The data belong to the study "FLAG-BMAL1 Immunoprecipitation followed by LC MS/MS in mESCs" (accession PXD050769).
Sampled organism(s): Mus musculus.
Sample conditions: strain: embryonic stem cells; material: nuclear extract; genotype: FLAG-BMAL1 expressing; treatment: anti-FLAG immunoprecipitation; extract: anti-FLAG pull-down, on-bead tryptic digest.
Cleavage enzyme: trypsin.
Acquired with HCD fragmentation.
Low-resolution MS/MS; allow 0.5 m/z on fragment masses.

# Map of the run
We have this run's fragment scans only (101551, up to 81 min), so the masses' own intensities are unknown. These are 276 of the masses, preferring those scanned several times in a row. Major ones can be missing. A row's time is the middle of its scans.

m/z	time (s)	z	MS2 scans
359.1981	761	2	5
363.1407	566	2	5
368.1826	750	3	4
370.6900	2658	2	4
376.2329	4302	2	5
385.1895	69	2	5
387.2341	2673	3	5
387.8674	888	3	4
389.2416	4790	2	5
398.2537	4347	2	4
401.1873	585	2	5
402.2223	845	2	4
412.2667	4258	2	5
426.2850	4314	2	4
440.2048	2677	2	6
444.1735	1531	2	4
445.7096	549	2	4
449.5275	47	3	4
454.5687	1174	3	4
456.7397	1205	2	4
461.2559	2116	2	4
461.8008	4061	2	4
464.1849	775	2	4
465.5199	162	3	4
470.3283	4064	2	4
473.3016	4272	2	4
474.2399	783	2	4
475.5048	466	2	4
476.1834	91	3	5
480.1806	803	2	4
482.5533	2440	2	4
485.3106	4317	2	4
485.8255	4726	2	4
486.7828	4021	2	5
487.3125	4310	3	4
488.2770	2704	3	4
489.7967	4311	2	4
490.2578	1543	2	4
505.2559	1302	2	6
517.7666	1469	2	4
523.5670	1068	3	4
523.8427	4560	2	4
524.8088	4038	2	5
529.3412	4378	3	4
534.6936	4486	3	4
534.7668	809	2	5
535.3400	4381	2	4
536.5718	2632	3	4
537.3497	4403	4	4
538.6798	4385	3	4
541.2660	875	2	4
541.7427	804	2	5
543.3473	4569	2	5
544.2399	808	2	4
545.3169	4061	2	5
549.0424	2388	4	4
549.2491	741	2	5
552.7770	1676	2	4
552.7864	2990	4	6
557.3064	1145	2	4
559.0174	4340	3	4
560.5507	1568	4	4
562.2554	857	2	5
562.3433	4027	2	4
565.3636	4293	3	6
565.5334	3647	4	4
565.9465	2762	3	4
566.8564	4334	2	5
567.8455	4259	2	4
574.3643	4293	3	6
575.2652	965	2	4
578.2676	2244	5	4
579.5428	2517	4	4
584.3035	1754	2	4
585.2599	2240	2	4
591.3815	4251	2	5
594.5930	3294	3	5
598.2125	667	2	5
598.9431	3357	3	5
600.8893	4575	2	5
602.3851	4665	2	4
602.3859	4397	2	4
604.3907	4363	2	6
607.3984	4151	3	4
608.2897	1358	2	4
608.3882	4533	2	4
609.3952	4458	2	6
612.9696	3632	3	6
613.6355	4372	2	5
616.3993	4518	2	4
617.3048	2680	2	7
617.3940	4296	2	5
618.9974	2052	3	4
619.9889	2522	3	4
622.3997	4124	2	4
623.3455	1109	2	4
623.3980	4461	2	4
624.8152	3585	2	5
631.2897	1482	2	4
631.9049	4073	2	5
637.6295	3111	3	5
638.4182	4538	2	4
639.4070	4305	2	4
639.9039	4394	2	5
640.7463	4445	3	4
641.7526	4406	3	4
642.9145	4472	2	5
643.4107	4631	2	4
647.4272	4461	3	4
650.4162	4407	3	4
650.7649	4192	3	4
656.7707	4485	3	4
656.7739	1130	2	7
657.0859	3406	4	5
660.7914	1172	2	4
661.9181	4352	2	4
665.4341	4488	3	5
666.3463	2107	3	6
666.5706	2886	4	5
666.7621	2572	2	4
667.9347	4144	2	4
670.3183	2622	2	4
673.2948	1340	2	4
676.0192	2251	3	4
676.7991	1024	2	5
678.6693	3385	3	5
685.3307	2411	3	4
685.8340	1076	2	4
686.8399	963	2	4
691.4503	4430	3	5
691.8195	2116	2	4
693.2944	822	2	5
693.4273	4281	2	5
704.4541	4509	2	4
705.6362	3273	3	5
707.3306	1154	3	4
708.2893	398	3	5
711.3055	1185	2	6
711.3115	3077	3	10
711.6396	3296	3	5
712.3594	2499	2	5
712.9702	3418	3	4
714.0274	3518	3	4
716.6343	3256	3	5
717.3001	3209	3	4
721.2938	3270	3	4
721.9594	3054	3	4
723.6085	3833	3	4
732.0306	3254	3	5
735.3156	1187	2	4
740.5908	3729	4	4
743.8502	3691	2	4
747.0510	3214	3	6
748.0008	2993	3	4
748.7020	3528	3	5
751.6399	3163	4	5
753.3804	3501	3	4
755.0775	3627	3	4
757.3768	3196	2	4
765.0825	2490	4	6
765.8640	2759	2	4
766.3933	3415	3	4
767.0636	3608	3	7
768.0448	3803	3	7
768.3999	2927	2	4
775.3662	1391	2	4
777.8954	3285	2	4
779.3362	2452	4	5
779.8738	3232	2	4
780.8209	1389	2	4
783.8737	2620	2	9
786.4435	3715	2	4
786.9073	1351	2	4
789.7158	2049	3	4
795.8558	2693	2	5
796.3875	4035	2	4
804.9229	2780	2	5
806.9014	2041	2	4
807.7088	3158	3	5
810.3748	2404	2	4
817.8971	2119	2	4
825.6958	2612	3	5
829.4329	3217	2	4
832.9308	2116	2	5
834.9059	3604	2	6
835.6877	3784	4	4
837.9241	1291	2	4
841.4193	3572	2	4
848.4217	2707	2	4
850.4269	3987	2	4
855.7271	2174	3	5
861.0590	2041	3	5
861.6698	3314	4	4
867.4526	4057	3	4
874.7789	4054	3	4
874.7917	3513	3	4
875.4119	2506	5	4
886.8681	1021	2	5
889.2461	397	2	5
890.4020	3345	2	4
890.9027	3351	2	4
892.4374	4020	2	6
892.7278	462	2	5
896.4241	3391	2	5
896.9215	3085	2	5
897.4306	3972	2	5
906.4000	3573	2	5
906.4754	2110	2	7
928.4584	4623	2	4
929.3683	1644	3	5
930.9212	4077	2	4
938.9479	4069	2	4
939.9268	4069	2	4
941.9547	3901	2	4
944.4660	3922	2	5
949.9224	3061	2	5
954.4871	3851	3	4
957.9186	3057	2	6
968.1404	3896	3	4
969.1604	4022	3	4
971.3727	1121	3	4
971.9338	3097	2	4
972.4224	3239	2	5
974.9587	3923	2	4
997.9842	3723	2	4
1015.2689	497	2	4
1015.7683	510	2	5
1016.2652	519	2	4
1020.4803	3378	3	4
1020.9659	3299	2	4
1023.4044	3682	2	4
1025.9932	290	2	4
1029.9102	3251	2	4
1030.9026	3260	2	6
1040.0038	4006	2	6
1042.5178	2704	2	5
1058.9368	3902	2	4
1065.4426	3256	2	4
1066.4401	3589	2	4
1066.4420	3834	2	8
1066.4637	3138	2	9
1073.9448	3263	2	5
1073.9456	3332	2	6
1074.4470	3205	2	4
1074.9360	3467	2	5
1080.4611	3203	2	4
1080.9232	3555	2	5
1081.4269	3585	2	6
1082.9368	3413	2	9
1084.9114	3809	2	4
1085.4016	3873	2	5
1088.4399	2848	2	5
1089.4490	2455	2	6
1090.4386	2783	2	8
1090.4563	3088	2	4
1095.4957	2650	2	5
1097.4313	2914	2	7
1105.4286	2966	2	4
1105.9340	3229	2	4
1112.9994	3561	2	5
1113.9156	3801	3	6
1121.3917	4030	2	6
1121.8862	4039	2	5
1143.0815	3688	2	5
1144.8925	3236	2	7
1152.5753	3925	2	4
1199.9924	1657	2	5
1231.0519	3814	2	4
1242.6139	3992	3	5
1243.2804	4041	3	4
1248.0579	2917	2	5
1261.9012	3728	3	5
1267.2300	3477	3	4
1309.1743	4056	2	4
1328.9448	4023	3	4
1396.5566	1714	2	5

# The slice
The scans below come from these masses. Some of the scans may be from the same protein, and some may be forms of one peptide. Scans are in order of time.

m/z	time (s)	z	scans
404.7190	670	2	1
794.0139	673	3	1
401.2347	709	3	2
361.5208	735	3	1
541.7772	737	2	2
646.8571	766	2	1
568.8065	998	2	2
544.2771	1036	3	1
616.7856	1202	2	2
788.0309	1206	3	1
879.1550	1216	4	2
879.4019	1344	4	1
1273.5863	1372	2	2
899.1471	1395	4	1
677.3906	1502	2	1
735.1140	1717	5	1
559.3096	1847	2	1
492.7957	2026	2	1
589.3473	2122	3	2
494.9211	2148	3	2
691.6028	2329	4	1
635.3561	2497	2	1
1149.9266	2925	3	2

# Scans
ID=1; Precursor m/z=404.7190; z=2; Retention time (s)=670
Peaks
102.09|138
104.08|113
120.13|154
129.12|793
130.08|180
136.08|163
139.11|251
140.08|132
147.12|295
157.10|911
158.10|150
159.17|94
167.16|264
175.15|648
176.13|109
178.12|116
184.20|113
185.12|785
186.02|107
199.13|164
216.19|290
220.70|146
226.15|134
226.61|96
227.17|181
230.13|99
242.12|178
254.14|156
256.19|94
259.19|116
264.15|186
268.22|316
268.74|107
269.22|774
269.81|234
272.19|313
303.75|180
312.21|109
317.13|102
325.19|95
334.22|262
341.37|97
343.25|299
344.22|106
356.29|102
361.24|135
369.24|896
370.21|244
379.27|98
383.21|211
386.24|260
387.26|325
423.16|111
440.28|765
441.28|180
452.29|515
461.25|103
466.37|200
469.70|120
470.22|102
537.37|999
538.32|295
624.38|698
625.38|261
Sequence: SPSPPPAR
Probability: 0.99
Close rivals: none
Source protein: Serine/arginine repetitive matrix protein 1 (Srrm1, Q52KI8)
Interpreted peaks:
y_5: 537.37
a_2: 157.10
b_4: 369.24
b_2: 185.12
y_5++: 269.22
y_4: 440.28
y_6: 624.38
y_1: 175.15
b_3: 272.19
y_3: 343.25
y_5 13C: 538.32
b_2-H2O: 167.16
y_6 13C: 625.38
b_4 13C: 370.21
y_4 13C: 441.28
b_3-H2O: 254.14
y_3-H2O: 325.19

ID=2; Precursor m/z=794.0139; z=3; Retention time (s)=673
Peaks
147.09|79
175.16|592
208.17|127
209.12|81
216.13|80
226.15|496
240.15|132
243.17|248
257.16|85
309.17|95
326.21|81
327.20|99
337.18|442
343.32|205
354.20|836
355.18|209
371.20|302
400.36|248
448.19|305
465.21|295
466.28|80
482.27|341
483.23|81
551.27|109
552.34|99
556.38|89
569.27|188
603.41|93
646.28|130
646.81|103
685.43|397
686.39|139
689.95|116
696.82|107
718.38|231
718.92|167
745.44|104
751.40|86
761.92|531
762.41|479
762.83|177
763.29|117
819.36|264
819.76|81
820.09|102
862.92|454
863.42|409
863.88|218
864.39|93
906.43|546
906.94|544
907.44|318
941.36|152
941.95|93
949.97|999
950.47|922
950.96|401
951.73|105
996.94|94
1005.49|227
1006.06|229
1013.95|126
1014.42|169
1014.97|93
Sequence: [Gln->pyro-Glu]-QNQQSSSDSGSSSTSEDERPKR
Probability: 0.99
Close rivals: none
Source protein: Serine/arginine repetitive matrix protein 1 (Srrm1, Q52KI8)
Interpreted peaks:
y_18++: 949.97
b_3: 354.20
y_1: 175.16
y_17++: 906.43
y_14++: 761.92
b_2: 226.15
y_16++: 862.92
b_3-NH3: 337.18
y_5: 685.43
b_4: 482.27
b_4-NH3 or y_7++: 465.21
y_15++: 819.36
y_3: 400.36
y_13++: 718.38
b_3 13C: 355.18
y_5++: 343.32
b_5: 569.27
y_5 13C: 686.39
y_11++: 646.28
b_2-H2O: 208.17
y_19++: 1013.95
y_12++: 689.95
b_5-H2O: 551.27
y_4: 556.38
a_3: 326.21
b_4 13C: 483.23

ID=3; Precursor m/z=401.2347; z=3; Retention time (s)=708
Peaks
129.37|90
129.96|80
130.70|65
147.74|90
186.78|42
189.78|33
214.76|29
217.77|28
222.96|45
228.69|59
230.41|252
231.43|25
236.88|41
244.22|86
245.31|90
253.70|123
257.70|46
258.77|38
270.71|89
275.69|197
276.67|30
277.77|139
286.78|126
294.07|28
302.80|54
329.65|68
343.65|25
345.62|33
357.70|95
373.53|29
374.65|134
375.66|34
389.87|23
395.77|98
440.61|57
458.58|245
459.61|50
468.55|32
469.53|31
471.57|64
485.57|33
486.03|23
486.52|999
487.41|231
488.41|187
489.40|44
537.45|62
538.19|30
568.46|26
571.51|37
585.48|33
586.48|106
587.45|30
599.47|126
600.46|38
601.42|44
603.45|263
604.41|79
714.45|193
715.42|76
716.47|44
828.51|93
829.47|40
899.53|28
Sequence: FKPDAGVLLNK
Probability: 0.95
Close rivals: none
Source protein: A disintegrin and metallopeptidase domain 6B (Adam6b, Q6IMH7)
Interpreted peaks:
y_4: 487.41
y_7: 714.45
y_5: 586.48
y_7++: 357.70
b_8: 828.51
y_2-NH3 or y_4++: 244.22
y_5 13C: 587.45

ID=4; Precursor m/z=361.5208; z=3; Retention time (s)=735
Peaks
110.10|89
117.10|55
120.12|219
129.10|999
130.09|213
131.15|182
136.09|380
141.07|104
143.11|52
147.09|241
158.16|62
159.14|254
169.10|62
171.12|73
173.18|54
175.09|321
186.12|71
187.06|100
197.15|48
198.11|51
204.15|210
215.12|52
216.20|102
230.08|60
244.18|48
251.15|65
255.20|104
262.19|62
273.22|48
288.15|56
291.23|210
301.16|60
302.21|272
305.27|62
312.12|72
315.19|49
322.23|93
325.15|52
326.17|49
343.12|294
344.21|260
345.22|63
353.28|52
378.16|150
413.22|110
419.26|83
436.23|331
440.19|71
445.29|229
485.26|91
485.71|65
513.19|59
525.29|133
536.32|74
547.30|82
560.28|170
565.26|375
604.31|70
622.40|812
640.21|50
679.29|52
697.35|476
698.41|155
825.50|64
Sequence: LGSKGDFSSGK
Probability: 0.99
Close rivals: none
Source protein: Thyroid hormone receptor-associated protein 3 (Thrap3, Q569Z6)
Interpreted peaks:
y_1-H2O: 129.10
y_7: 697.35
y_1: 147.09
immonium F: 120.12
y_3: 291.23
y_2: 204.15
y_7 13C: 698.41
y_4: 378.16
y_5: 525.29
y_8++: 413.22
y_10++: 485.26
b_2: 171.12
b_9++: 440.19
y_2-H2O: 186.12
y_8: 825.50
a_3: 230.08
b_7++: 353.28
a_2: 143.11
y_7-H2O: 679.29
y_6: 640.21
y_3-H2O: 273.22

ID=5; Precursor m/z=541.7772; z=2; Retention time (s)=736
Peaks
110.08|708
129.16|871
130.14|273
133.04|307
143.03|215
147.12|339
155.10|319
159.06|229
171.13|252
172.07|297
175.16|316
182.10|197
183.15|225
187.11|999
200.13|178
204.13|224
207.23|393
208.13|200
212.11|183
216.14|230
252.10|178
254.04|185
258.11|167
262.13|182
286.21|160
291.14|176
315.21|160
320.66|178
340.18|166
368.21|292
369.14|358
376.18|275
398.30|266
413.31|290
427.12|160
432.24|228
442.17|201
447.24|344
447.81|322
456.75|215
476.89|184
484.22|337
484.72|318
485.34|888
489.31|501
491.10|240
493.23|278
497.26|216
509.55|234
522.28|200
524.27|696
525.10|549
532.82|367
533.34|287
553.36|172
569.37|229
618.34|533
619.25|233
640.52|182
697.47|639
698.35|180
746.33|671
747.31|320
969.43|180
The same neutral mass as scan 4, in a different charge state and at about the same time. Recurring here: that scan's b_2, y_1, y_2, y_3, y_6, y_7, y_8++ and y_10++.
Sequence: LGSKGDFSSGK
Probability: 0.99
Close rivals: none
Source protein: Thyroid hormone receptor-associated protein 3 (Thrap3, Q569Z6)
Interpreted peaks:
y_10++: 485.34
y_1-H2O: 129.16
y_7: 697.47
prec-H2O++: 532.82
b_4-NH3: 369.14
y_1: 147.12
b_4-H2O: 368.21
y_8++: 413.31
b_2: 171.13
y_2: 204.13
y_9++: 456.75
a_2: 143.03
y_6: 640.52
y_7 13C: 698.35
y_10: 969.43
y_6++: 320.66
y_3: 291.14
b_3: 258.11

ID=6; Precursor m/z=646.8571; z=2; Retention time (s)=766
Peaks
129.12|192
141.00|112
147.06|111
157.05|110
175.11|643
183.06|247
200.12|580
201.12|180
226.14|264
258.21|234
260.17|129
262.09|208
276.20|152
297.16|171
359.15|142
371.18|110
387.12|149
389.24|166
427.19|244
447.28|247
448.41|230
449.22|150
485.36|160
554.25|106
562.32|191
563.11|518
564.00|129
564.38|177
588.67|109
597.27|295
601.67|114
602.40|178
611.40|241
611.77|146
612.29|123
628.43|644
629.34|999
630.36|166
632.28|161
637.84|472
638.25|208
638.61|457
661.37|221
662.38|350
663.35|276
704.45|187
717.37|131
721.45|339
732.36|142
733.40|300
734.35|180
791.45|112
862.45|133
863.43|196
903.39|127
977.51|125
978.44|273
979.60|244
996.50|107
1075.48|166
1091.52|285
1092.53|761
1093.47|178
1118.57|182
Sequence: APQTSSPPPVRR
Probability: 0.99
Close rivals: none
Source protein: Serine/arginine repetitive matrix protein 1 (Srrm1, Q52KI8)
Interpreted peaks:
y_1: 175.11
y_10++: 563.11
prec-H2O++: 637.84
y_6: 721.45
y_11++: 611.40
b_9: 863.43
y_6-NH3: 704.45
b_11: 1118.57
b_3: 297.16
b_5: 485.36
y_7-NH3: 791.45
a_2: 141.00
y_1-H2O: 157.05
y_9: 996.50
b_6-H2O: 554.25

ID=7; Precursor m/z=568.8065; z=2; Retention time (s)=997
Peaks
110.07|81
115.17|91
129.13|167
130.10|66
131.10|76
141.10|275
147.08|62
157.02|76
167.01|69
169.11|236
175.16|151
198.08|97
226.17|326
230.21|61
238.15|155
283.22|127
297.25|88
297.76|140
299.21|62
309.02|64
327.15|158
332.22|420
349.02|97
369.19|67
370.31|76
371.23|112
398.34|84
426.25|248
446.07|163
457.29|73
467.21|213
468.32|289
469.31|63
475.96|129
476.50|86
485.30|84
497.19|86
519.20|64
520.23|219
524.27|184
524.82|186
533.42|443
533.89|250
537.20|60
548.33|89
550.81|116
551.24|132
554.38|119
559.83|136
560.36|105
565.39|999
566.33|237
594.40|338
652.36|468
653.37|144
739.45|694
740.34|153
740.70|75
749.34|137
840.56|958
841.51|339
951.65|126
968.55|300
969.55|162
Relative to scan 6, the neutral mass is about 156.10 Da lighter. The peaks in common include scan 6's b_3, b_5 and y_1. Shifted by that mass, divided by the ion's charge: that scan's y_6 to 565.39 (y_5 here), y_9 to 840.56 (y_8 here), y_11++ to 533.42 (y_10++ here).
Sequence: APQTSSPPPVR
Probability: 0.99
Close rivals: none
Source protein: Serine/arginine repetitive matrix protein 1 (Srrm1, Q52KI8)
Interpreted peaks:
y_5: 565.39
y_8: 840.56
y_7: 739.45
y_6: 652.36
y_10++: 533.42
y_8 13C: 841.51
y_9: 968.55
y_4: 468.32
a_2: 141.10
y_5 13C: 566.33
b_2: 169.11
b_5-H2O: 467.21
y_9 13C: 969.55
y_7 13C: 740.34
y_1: 175.16
y_6 13C: 653.37
b_8-NH3: 749.34
prec-H2O++: 559.83
y_5++: 283.22
b_6-H2O: 554.38
y_3: 371.23
y_5-NH3: 548.33
b_3: 297.25
b_5: 485.30
b_4: 398.34
a_5: 457.29
y_4 13C: 469.31

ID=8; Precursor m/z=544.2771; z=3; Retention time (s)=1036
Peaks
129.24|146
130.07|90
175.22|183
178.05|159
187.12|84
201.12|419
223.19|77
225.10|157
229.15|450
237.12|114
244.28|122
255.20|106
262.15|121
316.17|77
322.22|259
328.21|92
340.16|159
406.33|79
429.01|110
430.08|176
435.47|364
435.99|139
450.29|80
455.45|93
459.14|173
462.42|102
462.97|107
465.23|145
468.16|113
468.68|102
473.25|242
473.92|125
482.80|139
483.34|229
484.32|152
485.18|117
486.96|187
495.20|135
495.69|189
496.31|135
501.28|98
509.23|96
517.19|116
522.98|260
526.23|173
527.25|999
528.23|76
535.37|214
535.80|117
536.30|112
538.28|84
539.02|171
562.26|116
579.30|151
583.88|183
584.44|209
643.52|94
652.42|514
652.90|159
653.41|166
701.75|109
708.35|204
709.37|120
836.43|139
Sequence: DLVHSN[Deamidated]KKEQEFR
Probability: 0.90
Close rivals: none
Source protein: Thyroid hormone receptor-associated protein 3 (Thrap3, Q569Z6)
Interpreted peaks:
b_9++: 527.25
y_10++: 652.42
b_2: 229.15
a_2: 201.12
y_10+++: 435.47
y_2: 322.22
y_5: 708.35
y_1: 175.22
y_9++: 583.88
y_4: 579.30
b_4: 465.23
y_6: 836.43
y_7++: 482.80
y_5 13C: 709.37
b_8++: 462.42
b_3: 328.21

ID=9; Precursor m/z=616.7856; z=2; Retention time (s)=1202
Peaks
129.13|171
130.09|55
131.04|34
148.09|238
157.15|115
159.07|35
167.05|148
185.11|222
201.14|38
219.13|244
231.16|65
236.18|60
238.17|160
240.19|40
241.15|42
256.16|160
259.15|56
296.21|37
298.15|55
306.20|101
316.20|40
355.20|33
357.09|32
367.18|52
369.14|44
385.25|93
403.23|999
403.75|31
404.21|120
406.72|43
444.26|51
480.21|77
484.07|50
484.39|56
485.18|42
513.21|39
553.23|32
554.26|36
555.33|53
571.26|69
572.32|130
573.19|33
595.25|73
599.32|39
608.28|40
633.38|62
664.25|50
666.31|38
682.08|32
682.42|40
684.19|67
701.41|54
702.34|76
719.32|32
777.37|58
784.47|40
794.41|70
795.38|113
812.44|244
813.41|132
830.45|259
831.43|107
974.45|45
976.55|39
Sequence: EEKDSLQPSAE
Probability: 0.99
Close rivals: none
Source protein: Thyroid hormone receptor-associated protein 3 (Thrap3, Q569Z6)
Interpreted peaks:
y_4: 403.23
b_7: 830.45
b_7-H2O: 812.44
y_2: 219.13
y_1: 148.09
b_5-NH3: 572.32
b_7 13C: 831.43
y_3: 306.20
y_4-H2O: 385.25
b_6: 702.34
b_5-H2O: 571.26
a_2: 231.16
b_4-H2O: 484.39
b_2: 259.15
y_9: 974.45
b_3-H2O: 369.14
b_2-H2O: 241.15
y_5-H2O: 513.21
y_2-H2O: 201.14
b_5-NH3 13C: 573.19

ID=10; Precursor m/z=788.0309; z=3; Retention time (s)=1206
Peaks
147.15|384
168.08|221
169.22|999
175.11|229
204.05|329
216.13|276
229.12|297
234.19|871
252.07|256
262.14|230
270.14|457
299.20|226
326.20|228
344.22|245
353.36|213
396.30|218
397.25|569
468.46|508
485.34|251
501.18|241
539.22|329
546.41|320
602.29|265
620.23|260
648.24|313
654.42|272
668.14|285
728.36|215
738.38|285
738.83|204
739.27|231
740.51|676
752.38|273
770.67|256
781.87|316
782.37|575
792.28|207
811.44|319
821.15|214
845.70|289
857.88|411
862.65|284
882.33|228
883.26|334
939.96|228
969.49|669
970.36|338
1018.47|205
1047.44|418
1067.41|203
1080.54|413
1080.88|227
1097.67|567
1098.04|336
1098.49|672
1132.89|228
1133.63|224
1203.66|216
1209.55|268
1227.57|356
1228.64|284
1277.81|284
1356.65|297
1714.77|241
Sequence: PATGSAYGSSQKEESAASGGAAYSK
Probability: 0.99
Close rivals: none
Source protein: Thyroid hormone receptor-associated protein 3 (Thrap3, Q569Z6)
Interpreted peaks:
b_2: 169.22
y_2: 234.19
y_8: 740.51
y_12: 1098.49
y_11: 969.49
prec-H2O+++: 782.37
y_3: 397.25
y_23++: 1097.67
y_4: 468.46
b_3: 270.14
y_22++: 1047.44
y_18++: 857.88
y_1: 147.15
y_13: 1227.57
y_11 13C: 970.36
y_5: 539.22
y_9: 811.44
b_7: 648.24
y_13 13C: 1228.64
y_2-H2O: 216.13
y_13-H2O: 1209.55
b_3-H2O: 252.07
b_6 or y_11++: 485.34
y_18: 1714.77
y_10: 882.33
y_24++: 1132.89
b_5-H2O: 396.30
b_8++: 353.36
b_9: 792.28
y_21++: 1018.47

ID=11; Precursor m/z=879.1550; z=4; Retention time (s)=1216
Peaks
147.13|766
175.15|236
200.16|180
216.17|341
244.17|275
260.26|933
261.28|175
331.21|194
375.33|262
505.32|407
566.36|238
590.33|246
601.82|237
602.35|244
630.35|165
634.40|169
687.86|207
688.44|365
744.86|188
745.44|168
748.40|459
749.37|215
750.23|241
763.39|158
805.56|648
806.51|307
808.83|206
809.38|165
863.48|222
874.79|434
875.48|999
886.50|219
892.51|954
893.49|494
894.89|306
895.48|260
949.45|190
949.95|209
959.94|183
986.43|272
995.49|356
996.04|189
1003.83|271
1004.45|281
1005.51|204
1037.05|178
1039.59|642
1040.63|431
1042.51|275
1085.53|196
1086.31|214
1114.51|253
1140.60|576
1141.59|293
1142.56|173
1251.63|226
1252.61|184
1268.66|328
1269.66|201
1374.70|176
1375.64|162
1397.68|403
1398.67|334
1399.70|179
Sequence: SSSKDSRPSQAAGDNQGDEAKEQTFSGGTSQDIK
Probability: 0.99
Close rivals: none
Source protein: Thyroid hormone receptor-associated protein 3 (Thrap3, Q569Z6)
Interpreted peaks:
y_9: 892.51
y_2: 260.26
y_1: 147.13
y_8: 805.56
y_10: 1039.59
y_11: 1140.60
y_9 13C: 893.49
y_7 or b_7: 748.40
y_10 13C: 1040.63
b_5: 505.32
y_13: 1397.68
y_13 13C: 1398.67
y_12: 1268.66
y_8 13C: 806.51
b_18++: 894.89
y_11 13C: 1141.59
b_3-H2O: 244.17
b_10-H2O or y_30+++: 1042.51
y_3: 375.33
b_11-NH3 or b_22-H2O++: 1114.51
y_5: 590.33
b_11++: 566.36
b_12++: 601.82
b_2: 175.15
y_12-NH3: 1251.63
y_16++: 863.48
b_14++: 687.86
b_16++: 808.83
y_12 13C: 1269.66
y_18++: 949.45
b_15++: 744.86
y_12-NH3 13C: 1252.61
b_14: 1374.70
b_13++: 630.35
b_14 13C: 1375.64
y_14++: 763.39

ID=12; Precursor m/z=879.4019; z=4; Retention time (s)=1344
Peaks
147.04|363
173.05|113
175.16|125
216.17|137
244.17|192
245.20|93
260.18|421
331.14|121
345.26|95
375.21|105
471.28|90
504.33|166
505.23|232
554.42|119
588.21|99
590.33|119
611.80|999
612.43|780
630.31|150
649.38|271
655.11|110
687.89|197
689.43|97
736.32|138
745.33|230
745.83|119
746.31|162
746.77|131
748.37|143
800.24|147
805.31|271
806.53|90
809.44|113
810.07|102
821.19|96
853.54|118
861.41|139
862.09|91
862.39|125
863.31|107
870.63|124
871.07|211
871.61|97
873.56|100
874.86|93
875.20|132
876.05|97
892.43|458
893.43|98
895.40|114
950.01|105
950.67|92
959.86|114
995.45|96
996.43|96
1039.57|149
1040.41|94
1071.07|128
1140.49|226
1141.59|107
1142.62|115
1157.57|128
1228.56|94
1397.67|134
Relative to scan 11, this peptide measures about 0.99 Da heavier. The peaks in common include that scan's y_2, y_3, y_5, y_8, y_9, y_10, y_11 and y_13.
Sequence: SSSKDSRPSQAAGDN[Deamidated]QGDEAKEQTFSGGTSQDIK
Probability: 0.90
Close rivals: SSSKDSRPSQAAGDNQ[Deamidated]GDEAKEQTFSGGTSQDIK (0.05)
Source protein: Thyroid hormone receptor-associated protein 3 (Thrap3, Q569Z6)
Interpreted peaks (first sequence):
y_9: 892.43
y_2: 260.18
y_1 or a_2: 147.04
y_8: 805.31
b_5: 505.23
b_15++: 745.33
y_11: 1140.49
b_14++: 687.89
b_13++: 630.31
y_10: 1039.57
y_7 or b_7: 748.37
y_13: 1397.67
y_20++: 1071.07
b_2: 175.16
y_5: 590.33
b_18++: 895.40
b_19++: 959.86
b_16++: 809.44
y_11 13C: 1141.59
y_3: 375.21
y_9 13C: 893.43
b_20++: 995.45
y_10 13C: 1040.41

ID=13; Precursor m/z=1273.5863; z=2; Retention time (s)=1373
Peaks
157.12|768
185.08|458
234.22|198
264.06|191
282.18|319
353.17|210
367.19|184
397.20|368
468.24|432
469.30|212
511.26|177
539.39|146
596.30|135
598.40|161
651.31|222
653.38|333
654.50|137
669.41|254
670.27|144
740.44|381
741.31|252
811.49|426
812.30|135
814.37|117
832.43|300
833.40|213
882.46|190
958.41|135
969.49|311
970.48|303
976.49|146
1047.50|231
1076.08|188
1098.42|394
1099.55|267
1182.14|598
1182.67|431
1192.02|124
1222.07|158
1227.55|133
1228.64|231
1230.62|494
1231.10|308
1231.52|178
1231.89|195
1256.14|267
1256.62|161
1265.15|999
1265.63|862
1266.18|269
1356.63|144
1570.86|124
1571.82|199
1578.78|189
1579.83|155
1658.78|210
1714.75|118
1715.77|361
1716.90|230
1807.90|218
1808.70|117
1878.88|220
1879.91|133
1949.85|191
Compared with scan 10, the neutral mass is about 184.09 Da heavier. Shared peaks include that scan's y_5, y_8, y_9, y_10, y_11, y_12, y_13 and y_18. Moved by the same mass: scan 10's b_2 to 353.17 (b_4 here), b_7 to 832.43 (b_9 here), b_9 to 976.49 (b_11 here).
Sequence: SPPATGSAYGSSQKEESAASGGAAYSK
Probability: 0.99
Close rivals: none
Source protein: Thyroid hormone receptor-associated protein 3 (Thrap3, Q569Z6)
Interpreted peaks:
a_2: 157.12
b_2: 185.08
y_4: 468.24
y_9: 811.49
y_12: 1098.42
y_8: 740.44
y_3: 397.20
y_7: 653.38
b_3: 282.18
y_11: 969.49
b_9: 832.43
y_12 13C: 1099.55
b_8: 669.41
b_8-H2O: 651.31
b_4: 353.17
y_2: 234.22
b_3-H2O: 264.06
y_10: 882.46
b_6: 511.26
b_7: 598.40
b_11: 976.49
y_5: 539.39
b_8 13C: 670.27
y_7 13C: 654.50
b_11-H2O: 958.41
y_6: 596.30
y_9 13C: 812.30
y_13: 1227.55
y_16: 1570.86
y_18: 1714.75
b_9-H2O: 814.37

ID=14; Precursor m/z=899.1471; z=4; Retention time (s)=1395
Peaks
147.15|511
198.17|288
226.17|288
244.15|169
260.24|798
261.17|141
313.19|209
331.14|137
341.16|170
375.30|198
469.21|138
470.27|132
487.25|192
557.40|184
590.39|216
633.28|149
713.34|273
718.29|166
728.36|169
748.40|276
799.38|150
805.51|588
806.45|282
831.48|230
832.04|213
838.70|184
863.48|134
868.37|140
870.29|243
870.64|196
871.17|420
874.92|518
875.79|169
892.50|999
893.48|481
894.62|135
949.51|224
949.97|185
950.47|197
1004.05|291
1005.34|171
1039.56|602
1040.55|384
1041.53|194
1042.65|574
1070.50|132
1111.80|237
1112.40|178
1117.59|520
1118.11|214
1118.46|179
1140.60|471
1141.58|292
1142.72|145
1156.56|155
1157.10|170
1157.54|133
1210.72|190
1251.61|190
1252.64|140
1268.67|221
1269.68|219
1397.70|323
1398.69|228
Sequence: S[Phospho]SSKDSRPSQAAGDNQGDEAKEQTFSGGTSQDIK
Probability: 0.35
Close rivals: SS[Phospho]SKDSRPSQAAGDNQGDEAKEQTFSGGTSQDIK (0.25); SSS[Phospho]KDSRPSQAAGDNQGDEAKEQTFSGGTSQDIK (0.20); SSSKDS[Phospho]RPSQAAGDNQGDEAKEQTFSGGTSQDIK (0.05)
Source protein: Thyroid hormone receptor-associated protein 3 (Thrap3, Q569Z6)
Interpreted peaks (first sequence):
y_9: 892.50
y_2: 260.24
y_10: 1039.56
y_8: 805.51
b_33-H3PO4+++: 1117.59
prec-H3PO4++++: 874.92
y_1: 147.15
y_9 13C: 893.48
y_11: 1140.60
y_10 13C: 1040.55
y_13: 1397.70
y_11 13C: 1141.58
y_29+++: 1004.05
y_8 13C: 806.45
y_7: 748.40
y_13 13C: 1398.69
y_18++: 949.51
y_12: 1268.67
y_12 13C: 1269.68
y_5: 590.39
y_3: 375.30
b_5-H3PO4: 487.25
y_12-NH3: 1251.61
b_11-H3PO4++: 557.40
b_3-H3PO4 or b_5-H3PO4++: 244.15
y_22++: 1156.56
b_17-H2O++: 868.37
y_12-NH3 13C: 1252.64
y_16++: 863.48
y_20++: 1070.50

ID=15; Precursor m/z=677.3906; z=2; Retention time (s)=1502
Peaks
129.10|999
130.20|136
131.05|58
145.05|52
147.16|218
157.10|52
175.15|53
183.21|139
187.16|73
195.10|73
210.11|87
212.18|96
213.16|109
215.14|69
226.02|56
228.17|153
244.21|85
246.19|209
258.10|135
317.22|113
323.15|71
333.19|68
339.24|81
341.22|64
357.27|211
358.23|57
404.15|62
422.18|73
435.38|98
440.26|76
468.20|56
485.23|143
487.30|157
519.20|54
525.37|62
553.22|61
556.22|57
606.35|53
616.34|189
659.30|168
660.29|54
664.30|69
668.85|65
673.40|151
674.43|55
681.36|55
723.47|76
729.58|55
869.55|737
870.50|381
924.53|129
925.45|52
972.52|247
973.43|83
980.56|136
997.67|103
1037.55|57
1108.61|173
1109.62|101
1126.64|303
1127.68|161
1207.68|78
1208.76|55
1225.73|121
Sequence: KVEQPVGEGLAVK
Probability: 0.99
Close rivals: none
Source protein: Lysine-rich nucleolar protein 1 (Knop1, Q9Z2Q2)
Interpreted peaks:
y_1-H2O: 129.10
y_9: 869.55
y_9 13C: 870.50
y_11: 1126.64
y_1: 147.16
b_3: 357.27
y_2: 246.19
y_6: 616.34
b_11: 1108.61
y_11 13C: 1127.68
y_5: 487.30
b_2: 228.17
y_7: 673.40
b_4: 485.23
y_10-NH3: 980.56
b_9: 924.53
y_12: 1225.73
y_3: 317.22
y_10: 997.67
y_9++: 435.38
b_2-H2O: 210.11
b_3-H2O: 339.24
b_6-NH3: 664.30
b_6++: 341.22
b_10: 1037.55
b_3 13C: 358.23
b_4-NH3: 468.20
b_6: 681.36
y_7 13C: 674.43
b_9 13C: 925.45

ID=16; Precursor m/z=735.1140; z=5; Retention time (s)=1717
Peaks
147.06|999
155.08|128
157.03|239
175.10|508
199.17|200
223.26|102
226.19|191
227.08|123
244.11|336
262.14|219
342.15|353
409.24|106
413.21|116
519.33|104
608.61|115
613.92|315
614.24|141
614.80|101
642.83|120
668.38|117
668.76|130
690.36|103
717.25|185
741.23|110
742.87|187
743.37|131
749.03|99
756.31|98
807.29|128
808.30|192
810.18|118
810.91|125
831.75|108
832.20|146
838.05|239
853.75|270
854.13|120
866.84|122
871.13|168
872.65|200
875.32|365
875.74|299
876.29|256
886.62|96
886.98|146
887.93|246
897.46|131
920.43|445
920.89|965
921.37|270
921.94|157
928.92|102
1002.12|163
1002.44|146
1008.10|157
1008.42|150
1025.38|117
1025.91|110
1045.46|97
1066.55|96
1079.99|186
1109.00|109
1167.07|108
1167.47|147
Sequence: SSSSSSQSSHSYKAEEYPEEAEEREESTSGFDK
Probability: 0.90
Close rivals: none
Source protein: Thyroid hormone receptor-associated protein 3 (Thrap3, Q569Z6)
Interpreted peaks:
y_1 or a_2: 147.06
y_16++: 920.89
b_2: 175.10
y_22+++: 875.32
b_3-H2O or y_2-H2O: 244.11
y_16+++: 613.92
b_2-H2O: 157.03
y_2 or b_3: 262.14
b_9-NH3: 808.30
y_13++: 742.87
y_17++: 1002.12
y_26+++: 1008.10
b_9-H2O or y_14++: 807.29
y_11++: 642.83
y_7: 741.23
y_3: 409.24
y_18++: 1066.55

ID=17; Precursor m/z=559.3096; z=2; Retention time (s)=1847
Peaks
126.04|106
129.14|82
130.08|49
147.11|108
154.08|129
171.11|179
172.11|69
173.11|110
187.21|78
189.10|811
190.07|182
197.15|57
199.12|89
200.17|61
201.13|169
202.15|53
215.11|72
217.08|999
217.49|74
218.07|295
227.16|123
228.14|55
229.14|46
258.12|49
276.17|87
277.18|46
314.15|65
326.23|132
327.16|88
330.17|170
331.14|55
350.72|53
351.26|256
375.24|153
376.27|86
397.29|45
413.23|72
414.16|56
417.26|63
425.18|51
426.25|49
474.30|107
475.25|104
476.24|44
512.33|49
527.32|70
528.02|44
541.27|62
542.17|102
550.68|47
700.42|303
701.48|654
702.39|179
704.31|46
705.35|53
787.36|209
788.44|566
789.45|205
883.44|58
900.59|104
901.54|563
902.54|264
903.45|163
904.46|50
Sequence: SELLQ[Deamidated]EKAAK
Probability: 0.75
Close rivals: SEISTDPKLK (0.05)
Source protein: Cingulin-like protein 1 (Cgnl1, Q6AW69), if the peptide is right
Interpreted peaks (first sequence):
b_2: 217.08
a_2: 189.10
b_6: 701.48
y_7: 788.44
y_8: 901.54
y_8 13C: 902.54
y_7 13C: 789.45
b_6 13C: 702.39
b_3: 330.17
y_2-NH3: 201.13
y_1: 147.11
b_8: 900.59
b_2-H2O: 199.12
y_1-H2O: 129.14
y_4: 417.26
b_4-H2O: 425.18

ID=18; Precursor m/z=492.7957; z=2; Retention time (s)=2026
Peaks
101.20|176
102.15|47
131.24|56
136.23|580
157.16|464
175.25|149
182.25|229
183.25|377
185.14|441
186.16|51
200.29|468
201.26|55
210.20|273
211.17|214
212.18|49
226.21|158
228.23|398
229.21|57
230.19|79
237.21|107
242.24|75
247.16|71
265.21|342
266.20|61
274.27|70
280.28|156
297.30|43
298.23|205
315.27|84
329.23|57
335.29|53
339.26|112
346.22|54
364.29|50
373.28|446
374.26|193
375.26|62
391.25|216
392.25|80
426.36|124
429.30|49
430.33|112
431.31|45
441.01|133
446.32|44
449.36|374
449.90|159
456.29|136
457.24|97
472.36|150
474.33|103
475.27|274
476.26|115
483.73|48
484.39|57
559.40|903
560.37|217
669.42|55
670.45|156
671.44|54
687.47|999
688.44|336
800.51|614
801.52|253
Sequence: SPLQSVVVR
Probability: 0.99
Close rivals: none
Source protein: Thyroid hormone receptor-associated protein 3 (Thrap3, Q569Z6)
Interpreted peaks:
y_6: 687.47
y_5: 559.40
y_7: 800.51
a_2: 157.16
y_3: 373.28
b_2: 185.14
y_8++: 449.36
y_6 13C: 688.44
y_7 13C: 801.52
y_5 13C: 560.37
b_3: 298.23
b_3-H2O or y_5++: 280.28
y_6-NH3: 670.45
y_4: 472.36
y_1: 175.25
b_4: 426.36
y_2: 274.27
y_6-H2O: 669.42
y_6-NH3 13C: 671.44

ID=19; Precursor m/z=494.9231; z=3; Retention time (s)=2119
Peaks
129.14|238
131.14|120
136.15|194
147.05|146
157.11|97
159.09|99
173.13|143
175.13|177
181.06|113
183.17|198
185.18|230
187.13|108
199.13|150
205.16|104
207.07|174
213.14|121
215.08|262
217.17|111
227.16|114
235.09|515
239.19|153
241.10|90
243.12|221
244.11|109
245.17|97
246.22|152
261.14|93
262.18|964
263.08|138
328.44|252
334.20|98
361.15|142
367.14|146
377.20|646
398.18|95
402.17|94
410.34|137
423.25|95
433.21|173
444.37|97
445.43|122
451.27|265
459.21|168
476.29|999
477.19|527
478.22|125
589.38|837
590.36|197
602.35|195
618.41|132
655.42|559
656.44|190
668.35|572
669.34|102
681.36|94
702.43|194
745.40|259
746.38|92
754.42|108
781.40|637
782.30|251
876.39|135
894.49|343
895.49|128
Sequence: THQEGDILLVN[Deamidated]SR
Probability: 0.99
Close rivals: none
Source protein: Lysine-rich nucleolar protein 1 (Knop1, Q9Z2Q2)
Interpreted peaks:
y_4: 476.29
y_2: 262.18
y_5: 589.38
y_3: 377.20
b_7: 781.40
b_6: 668.35
b_8: 894.49
b_7 13C: 782.30
y_5 13C: 590.36
y_6: 702.43
y_1: 175.13
y_4-NH3: 459.21
b_2: 239.19
b_3: 367.14
b_8 13C: 895.49
b_6 13C: 669.34
y_1-H2O: 157.11

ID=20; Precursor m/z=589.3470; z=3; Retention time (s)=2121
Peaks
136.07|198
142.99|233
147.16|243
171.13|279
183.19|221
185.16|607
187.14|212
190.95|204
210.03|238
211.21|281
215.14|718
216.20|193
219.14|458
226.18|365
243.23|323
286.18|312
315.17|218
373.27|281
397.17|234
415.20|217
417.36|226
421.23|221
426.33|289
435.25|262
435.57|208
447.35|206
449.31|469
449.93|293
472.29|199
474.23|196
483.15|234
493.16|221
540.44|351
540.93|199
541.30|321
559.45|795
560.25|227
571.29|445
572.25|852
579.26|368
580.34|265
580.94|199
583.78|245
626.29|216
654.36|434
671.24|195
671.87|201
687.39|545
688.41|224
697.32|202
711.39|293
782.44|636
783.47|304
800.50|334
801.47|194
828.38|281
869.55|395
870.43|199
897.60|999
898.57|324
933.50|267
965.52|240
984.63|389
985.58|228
Relative to scan 18, the neutral mass is about 781.44 Da heavier. Recurring here: that scan's y_3, y_4, y_5, y_6, y_7 and y_8++.
Sequence: ERSPALKSPLQSVVVR
Probability: 0.99
Close rivals: none
Source protein: Thyroid hormone receptor-associated protein 3 (Thrap3, Q569Z6)
Interpreted peaks:
y_8: 897.60
y_5: 559.45
b_7: 782.44
y_6: 687.39
y_8++: 449.31
b_6: 654.36
b_8: 869.55
y_9: 984.63
b_10++: 540.44
y_7: 800.50
y_8 13C: 898.57
b_2: 286.18
b_7 13C: 783.47
y_3: 373.27
b_8++: 435.25
y_9 13C: 985.58
y_6 13C: 688.41
y_9++: 493.16
b_3++ or y_3++: 187.14
y_13++ or b_13++: 697.32
b_8 13C: 870.43
y_4: 472.29
y_7 13C: 801.47

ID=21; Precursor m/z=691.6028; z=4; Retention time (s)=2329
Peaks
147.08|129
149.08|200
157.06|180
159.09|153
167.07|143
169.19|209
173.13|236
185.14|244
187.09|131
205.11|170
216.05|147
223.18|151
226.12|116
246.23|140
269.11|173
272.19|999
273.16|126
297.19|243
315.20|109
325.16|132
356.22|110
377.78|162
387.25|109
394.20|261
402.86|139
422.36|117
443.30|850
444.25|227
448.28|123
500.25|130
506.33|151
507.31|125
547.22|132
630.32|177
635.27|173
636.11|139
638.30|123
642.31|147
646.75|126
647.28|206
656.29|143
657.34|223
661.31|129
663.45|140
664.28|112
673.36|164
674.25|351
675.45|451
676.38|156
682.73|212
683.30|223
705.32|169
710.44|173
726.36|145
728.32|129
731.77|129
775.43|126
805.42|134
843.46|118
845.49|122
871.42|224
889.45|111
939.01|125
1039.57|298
Sequence: KPPAPPSPVQSQSPSTNWS[Phospho]PAVPAKK
Probability: 0.70
Close rivals: KPPAPPSPVQSQSPS[Phospho]TNWSPAVPAKK (0.10); KPPAPPSPVQSQSPST[Phospho]NWSPAVPAKK (0.05)
Source protein: Serine/arginine repetitive matrix protein 1 (Srrm1, Q52KI8)
Interpreted peaks (first sequence):
y_5++: 272.19
y_4: 443.30
b_7: 675.45
y_20-H3PO4++: 1039.57
b_4: 394.20
y_4 13C: 444.25
b_9: 871.42
b_7-H2O: 657.34
y_7: 710.44
b_7 13C: 676.38
immonium W: 159.09
b_5++: 246.23
b_10++: 500.25
y_1: 147.08
y_13++: 731.77
y_14++: 775.43
a_9: 843.46
b_2: 226.12

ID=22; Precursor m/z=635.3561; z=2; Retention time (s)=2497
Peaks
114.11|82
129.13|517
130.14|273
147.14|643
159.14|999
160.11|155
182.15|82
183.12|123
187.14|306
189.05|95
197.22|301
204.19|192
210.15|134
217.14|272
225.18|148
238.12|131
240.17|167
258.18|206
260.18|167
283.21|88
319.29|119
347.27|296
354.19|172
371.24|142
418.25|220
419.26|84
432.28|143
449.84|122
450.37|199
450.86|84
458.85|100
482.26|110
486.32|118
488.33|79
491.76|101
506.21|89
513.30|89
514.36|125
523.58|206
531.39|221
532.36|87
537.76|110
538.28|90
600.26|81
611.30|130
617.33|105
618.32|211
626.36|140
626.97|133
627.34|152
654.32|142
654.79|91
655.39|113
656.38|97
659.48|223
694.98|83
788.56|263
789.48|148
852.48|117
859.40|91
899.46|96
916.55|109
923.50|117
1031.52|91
Sequence: [Gln->pyro-Glu]-QIEQEKLASLK
Probability: 0.99
Close rivals: none
Source protein: Serine/arginine repetitive matrix protein 1 (Srrm1, Q52KI8)
Interpreted peaks:
y_1: 147.14
y_1-H2O: 129.13
a_2: 197.22
y_3: 347.27
y_7: 788.56
y_6: 659.48
y_5: 531.39
y_4: 418.25
b_3: 354.19
y_2: 260.18
b_2: 225.18
y_7 13C: 789.48
prec-H2O++: 626.36
b_5: 611.30
y_5-NH3 or y_9-H2O++: 514.36
b_8: 923.50
b_7: 852.48
b_4: 482.26
y_8: 916.55
y_8++: 458.85
y_5 13C: 532.36
y_4 13C: 419.26

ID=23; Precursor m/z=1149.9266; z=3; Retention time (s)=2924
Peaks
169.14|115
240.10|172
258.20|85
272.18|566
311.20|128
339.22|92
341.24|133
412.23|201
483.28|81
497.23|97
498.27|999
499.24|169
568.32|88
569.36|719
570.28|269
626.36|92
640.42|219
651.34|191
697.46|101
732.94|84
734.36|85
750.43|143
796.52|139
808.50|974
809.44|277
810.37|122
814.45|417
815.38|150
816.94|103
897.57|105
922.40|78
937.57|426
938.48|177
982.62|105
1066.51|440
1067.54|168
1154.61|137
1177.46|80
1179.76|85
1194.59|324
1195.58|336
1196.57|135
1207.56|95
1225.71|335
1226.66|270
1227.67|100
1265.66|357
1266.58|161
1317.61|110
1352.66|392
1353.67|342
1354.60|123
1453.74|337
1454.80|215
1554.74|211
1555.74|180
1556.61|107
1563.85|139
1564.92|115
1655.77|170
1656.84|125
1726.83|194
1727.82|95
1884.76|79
Sequence: EKAVTIATPATAAPAAVSAATTTSAQEEPAAAPEPR
Probability: 0.99
Close rivals: none
Source protein: Serine/arginine repetitive matrix protein 1 (Srrm1, Q52KI8)
Interpreted peaks:
y_4: 498.27
y_8: 808.50
y_5: 569.36
y_2: 272.18
y_10: 1066.51
y_9: 937.57
b_8: 814.45
y_13: 1352.66
y_12: 1265.66
y_13 13C: 1353.67
y_14: 1453.74
b_13: 1225.71
y_11: 1194.59
y_8 13C: 809.44
b_13 13C: 1226.66
y_5 13C: 570.28
y_6: 640.42
y_14 13C: 1454.80
y_15: 1554.74
y_17: 1726.83
y_15 13C: 1555.74
y_9 13C: 938.48
b_2-H2O: 240.10
y_16: 1655.77
y_4 13C: 499.24
y_10 13C: 1067.54
y_12 13C: 1266.58
b_8 13C: 815.38
b_8-H2O: 796.52
b_17: 1563.85
b_12: 1154.61
b_3-H2O: 311.20
y_16 13C: 1656.84
b_17 13C: 1564.92
y_28++: 1317.61
b_10: 982.62
b_18-H2O++: 816.94
b_15++: 697.46
y_17 13C: 1727.82
b_2: 258.20
b_16++: 732.94
y_19: 1884.76

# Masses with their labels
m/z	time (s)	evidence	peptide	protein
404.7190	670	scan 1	SPSPPPAR	Srrm1
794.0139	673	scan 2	[Gln->pyro-Glu]-QNQQSSSDSGSSSTSEDERPKR	Srrm1
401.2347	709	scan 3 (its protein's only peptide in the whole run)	FKPDAGVLLNK	Adam6b (rests on one peptide)
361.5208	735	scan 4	LGSKGDFSSGK	Thrap3
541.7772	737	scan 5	LGSKGDFSSGK	Thrap3
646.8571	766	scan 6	APQTSSPPPVRR	Srrm1
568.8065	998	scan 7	APQTSSPPPVR	Srrm1
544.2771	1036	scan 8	DLVHSN[Deamidated]KKEQEFR	Thrap3
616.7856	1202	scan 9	EEKDSLQPSAE	Thrap3
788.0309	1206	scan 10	PATGSAYGSSQKEESAASGGAAYSK	Thrap3
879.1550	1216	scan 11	SSSKDSRPSQAAGDNQGDEAKEQTFSGGTSQDIK	Thrap3
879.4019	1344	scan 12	SSSKDSRPSQAAGDN[Deamidated]QGDEAKEQTFSGGTSQDIK (site uncertain)	Thrap3
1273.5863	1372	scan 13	SPPATGSAYGSSQKEESAASGGAAYSK	Thrap3
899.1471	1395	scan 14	S[Phospho]SSKDSRPSQAAGDNQGDEAKEQTFSGGTSQDIK (site uncertain)	Thrap3
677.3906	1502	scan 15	KVEQPVGEGLAVK	Knop1
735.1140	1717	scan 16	SSSSSSQSSHSYKAEEYPEEAEEREESTSGFDK	Thrap3
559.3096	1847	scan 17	SELLQ[Deamidated]EKAAK (uncertain)	Cgnl1, if the peptide is right
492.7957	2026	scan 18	SPLQSVVVR	Thrap3
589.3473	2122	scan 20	ERSPALKSPLQSVVVR	Thrap3
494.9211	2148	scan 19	THQEGDILLVN[Deamidated]SR	Knop1
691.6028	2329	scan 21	KPPAPPSPVQSQSPSTNWS[Phospho]PAVPAKK (site uncertain)	Srrm1
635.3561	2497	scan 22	[Gln->pyro-Glu]-QIEQEKLASLK	Srrm1
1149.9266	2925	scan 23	EKAVTIATPATAAPAAVSAATTTSAQEEPAAAPEPR	Srrm1

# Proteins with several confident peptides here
- Scans 1, 2, 6, 7, 21, 22 and 23: 7 peptides of Serine/arginine repetitive matrix protein 1 (Srrm1, Q52KI8). These scans cover residues 135-145, 486-507, 561-568, 709-720, 804-829 and 875-910 of its 946 residues.
- Scans 4, 5, 8, 9, 10, 11, 12, 13, 14, 16, 18 and 20: 9 peptides of Thyroid hormone receptor-associated protein 3 (Thrap3, Q569Z6). These scans cover residues 182-215, 246-261, 320-346, 545-555, 593-605, 776-808 and 941-951 of its 951 residues.
- Scans 15 and 19: 2 peptides of Lysine-rich nucleolar protein 1 (Knop1, Q9Z2Q2). These scans cover residues 222-234 and 275-287 of its 478 residues.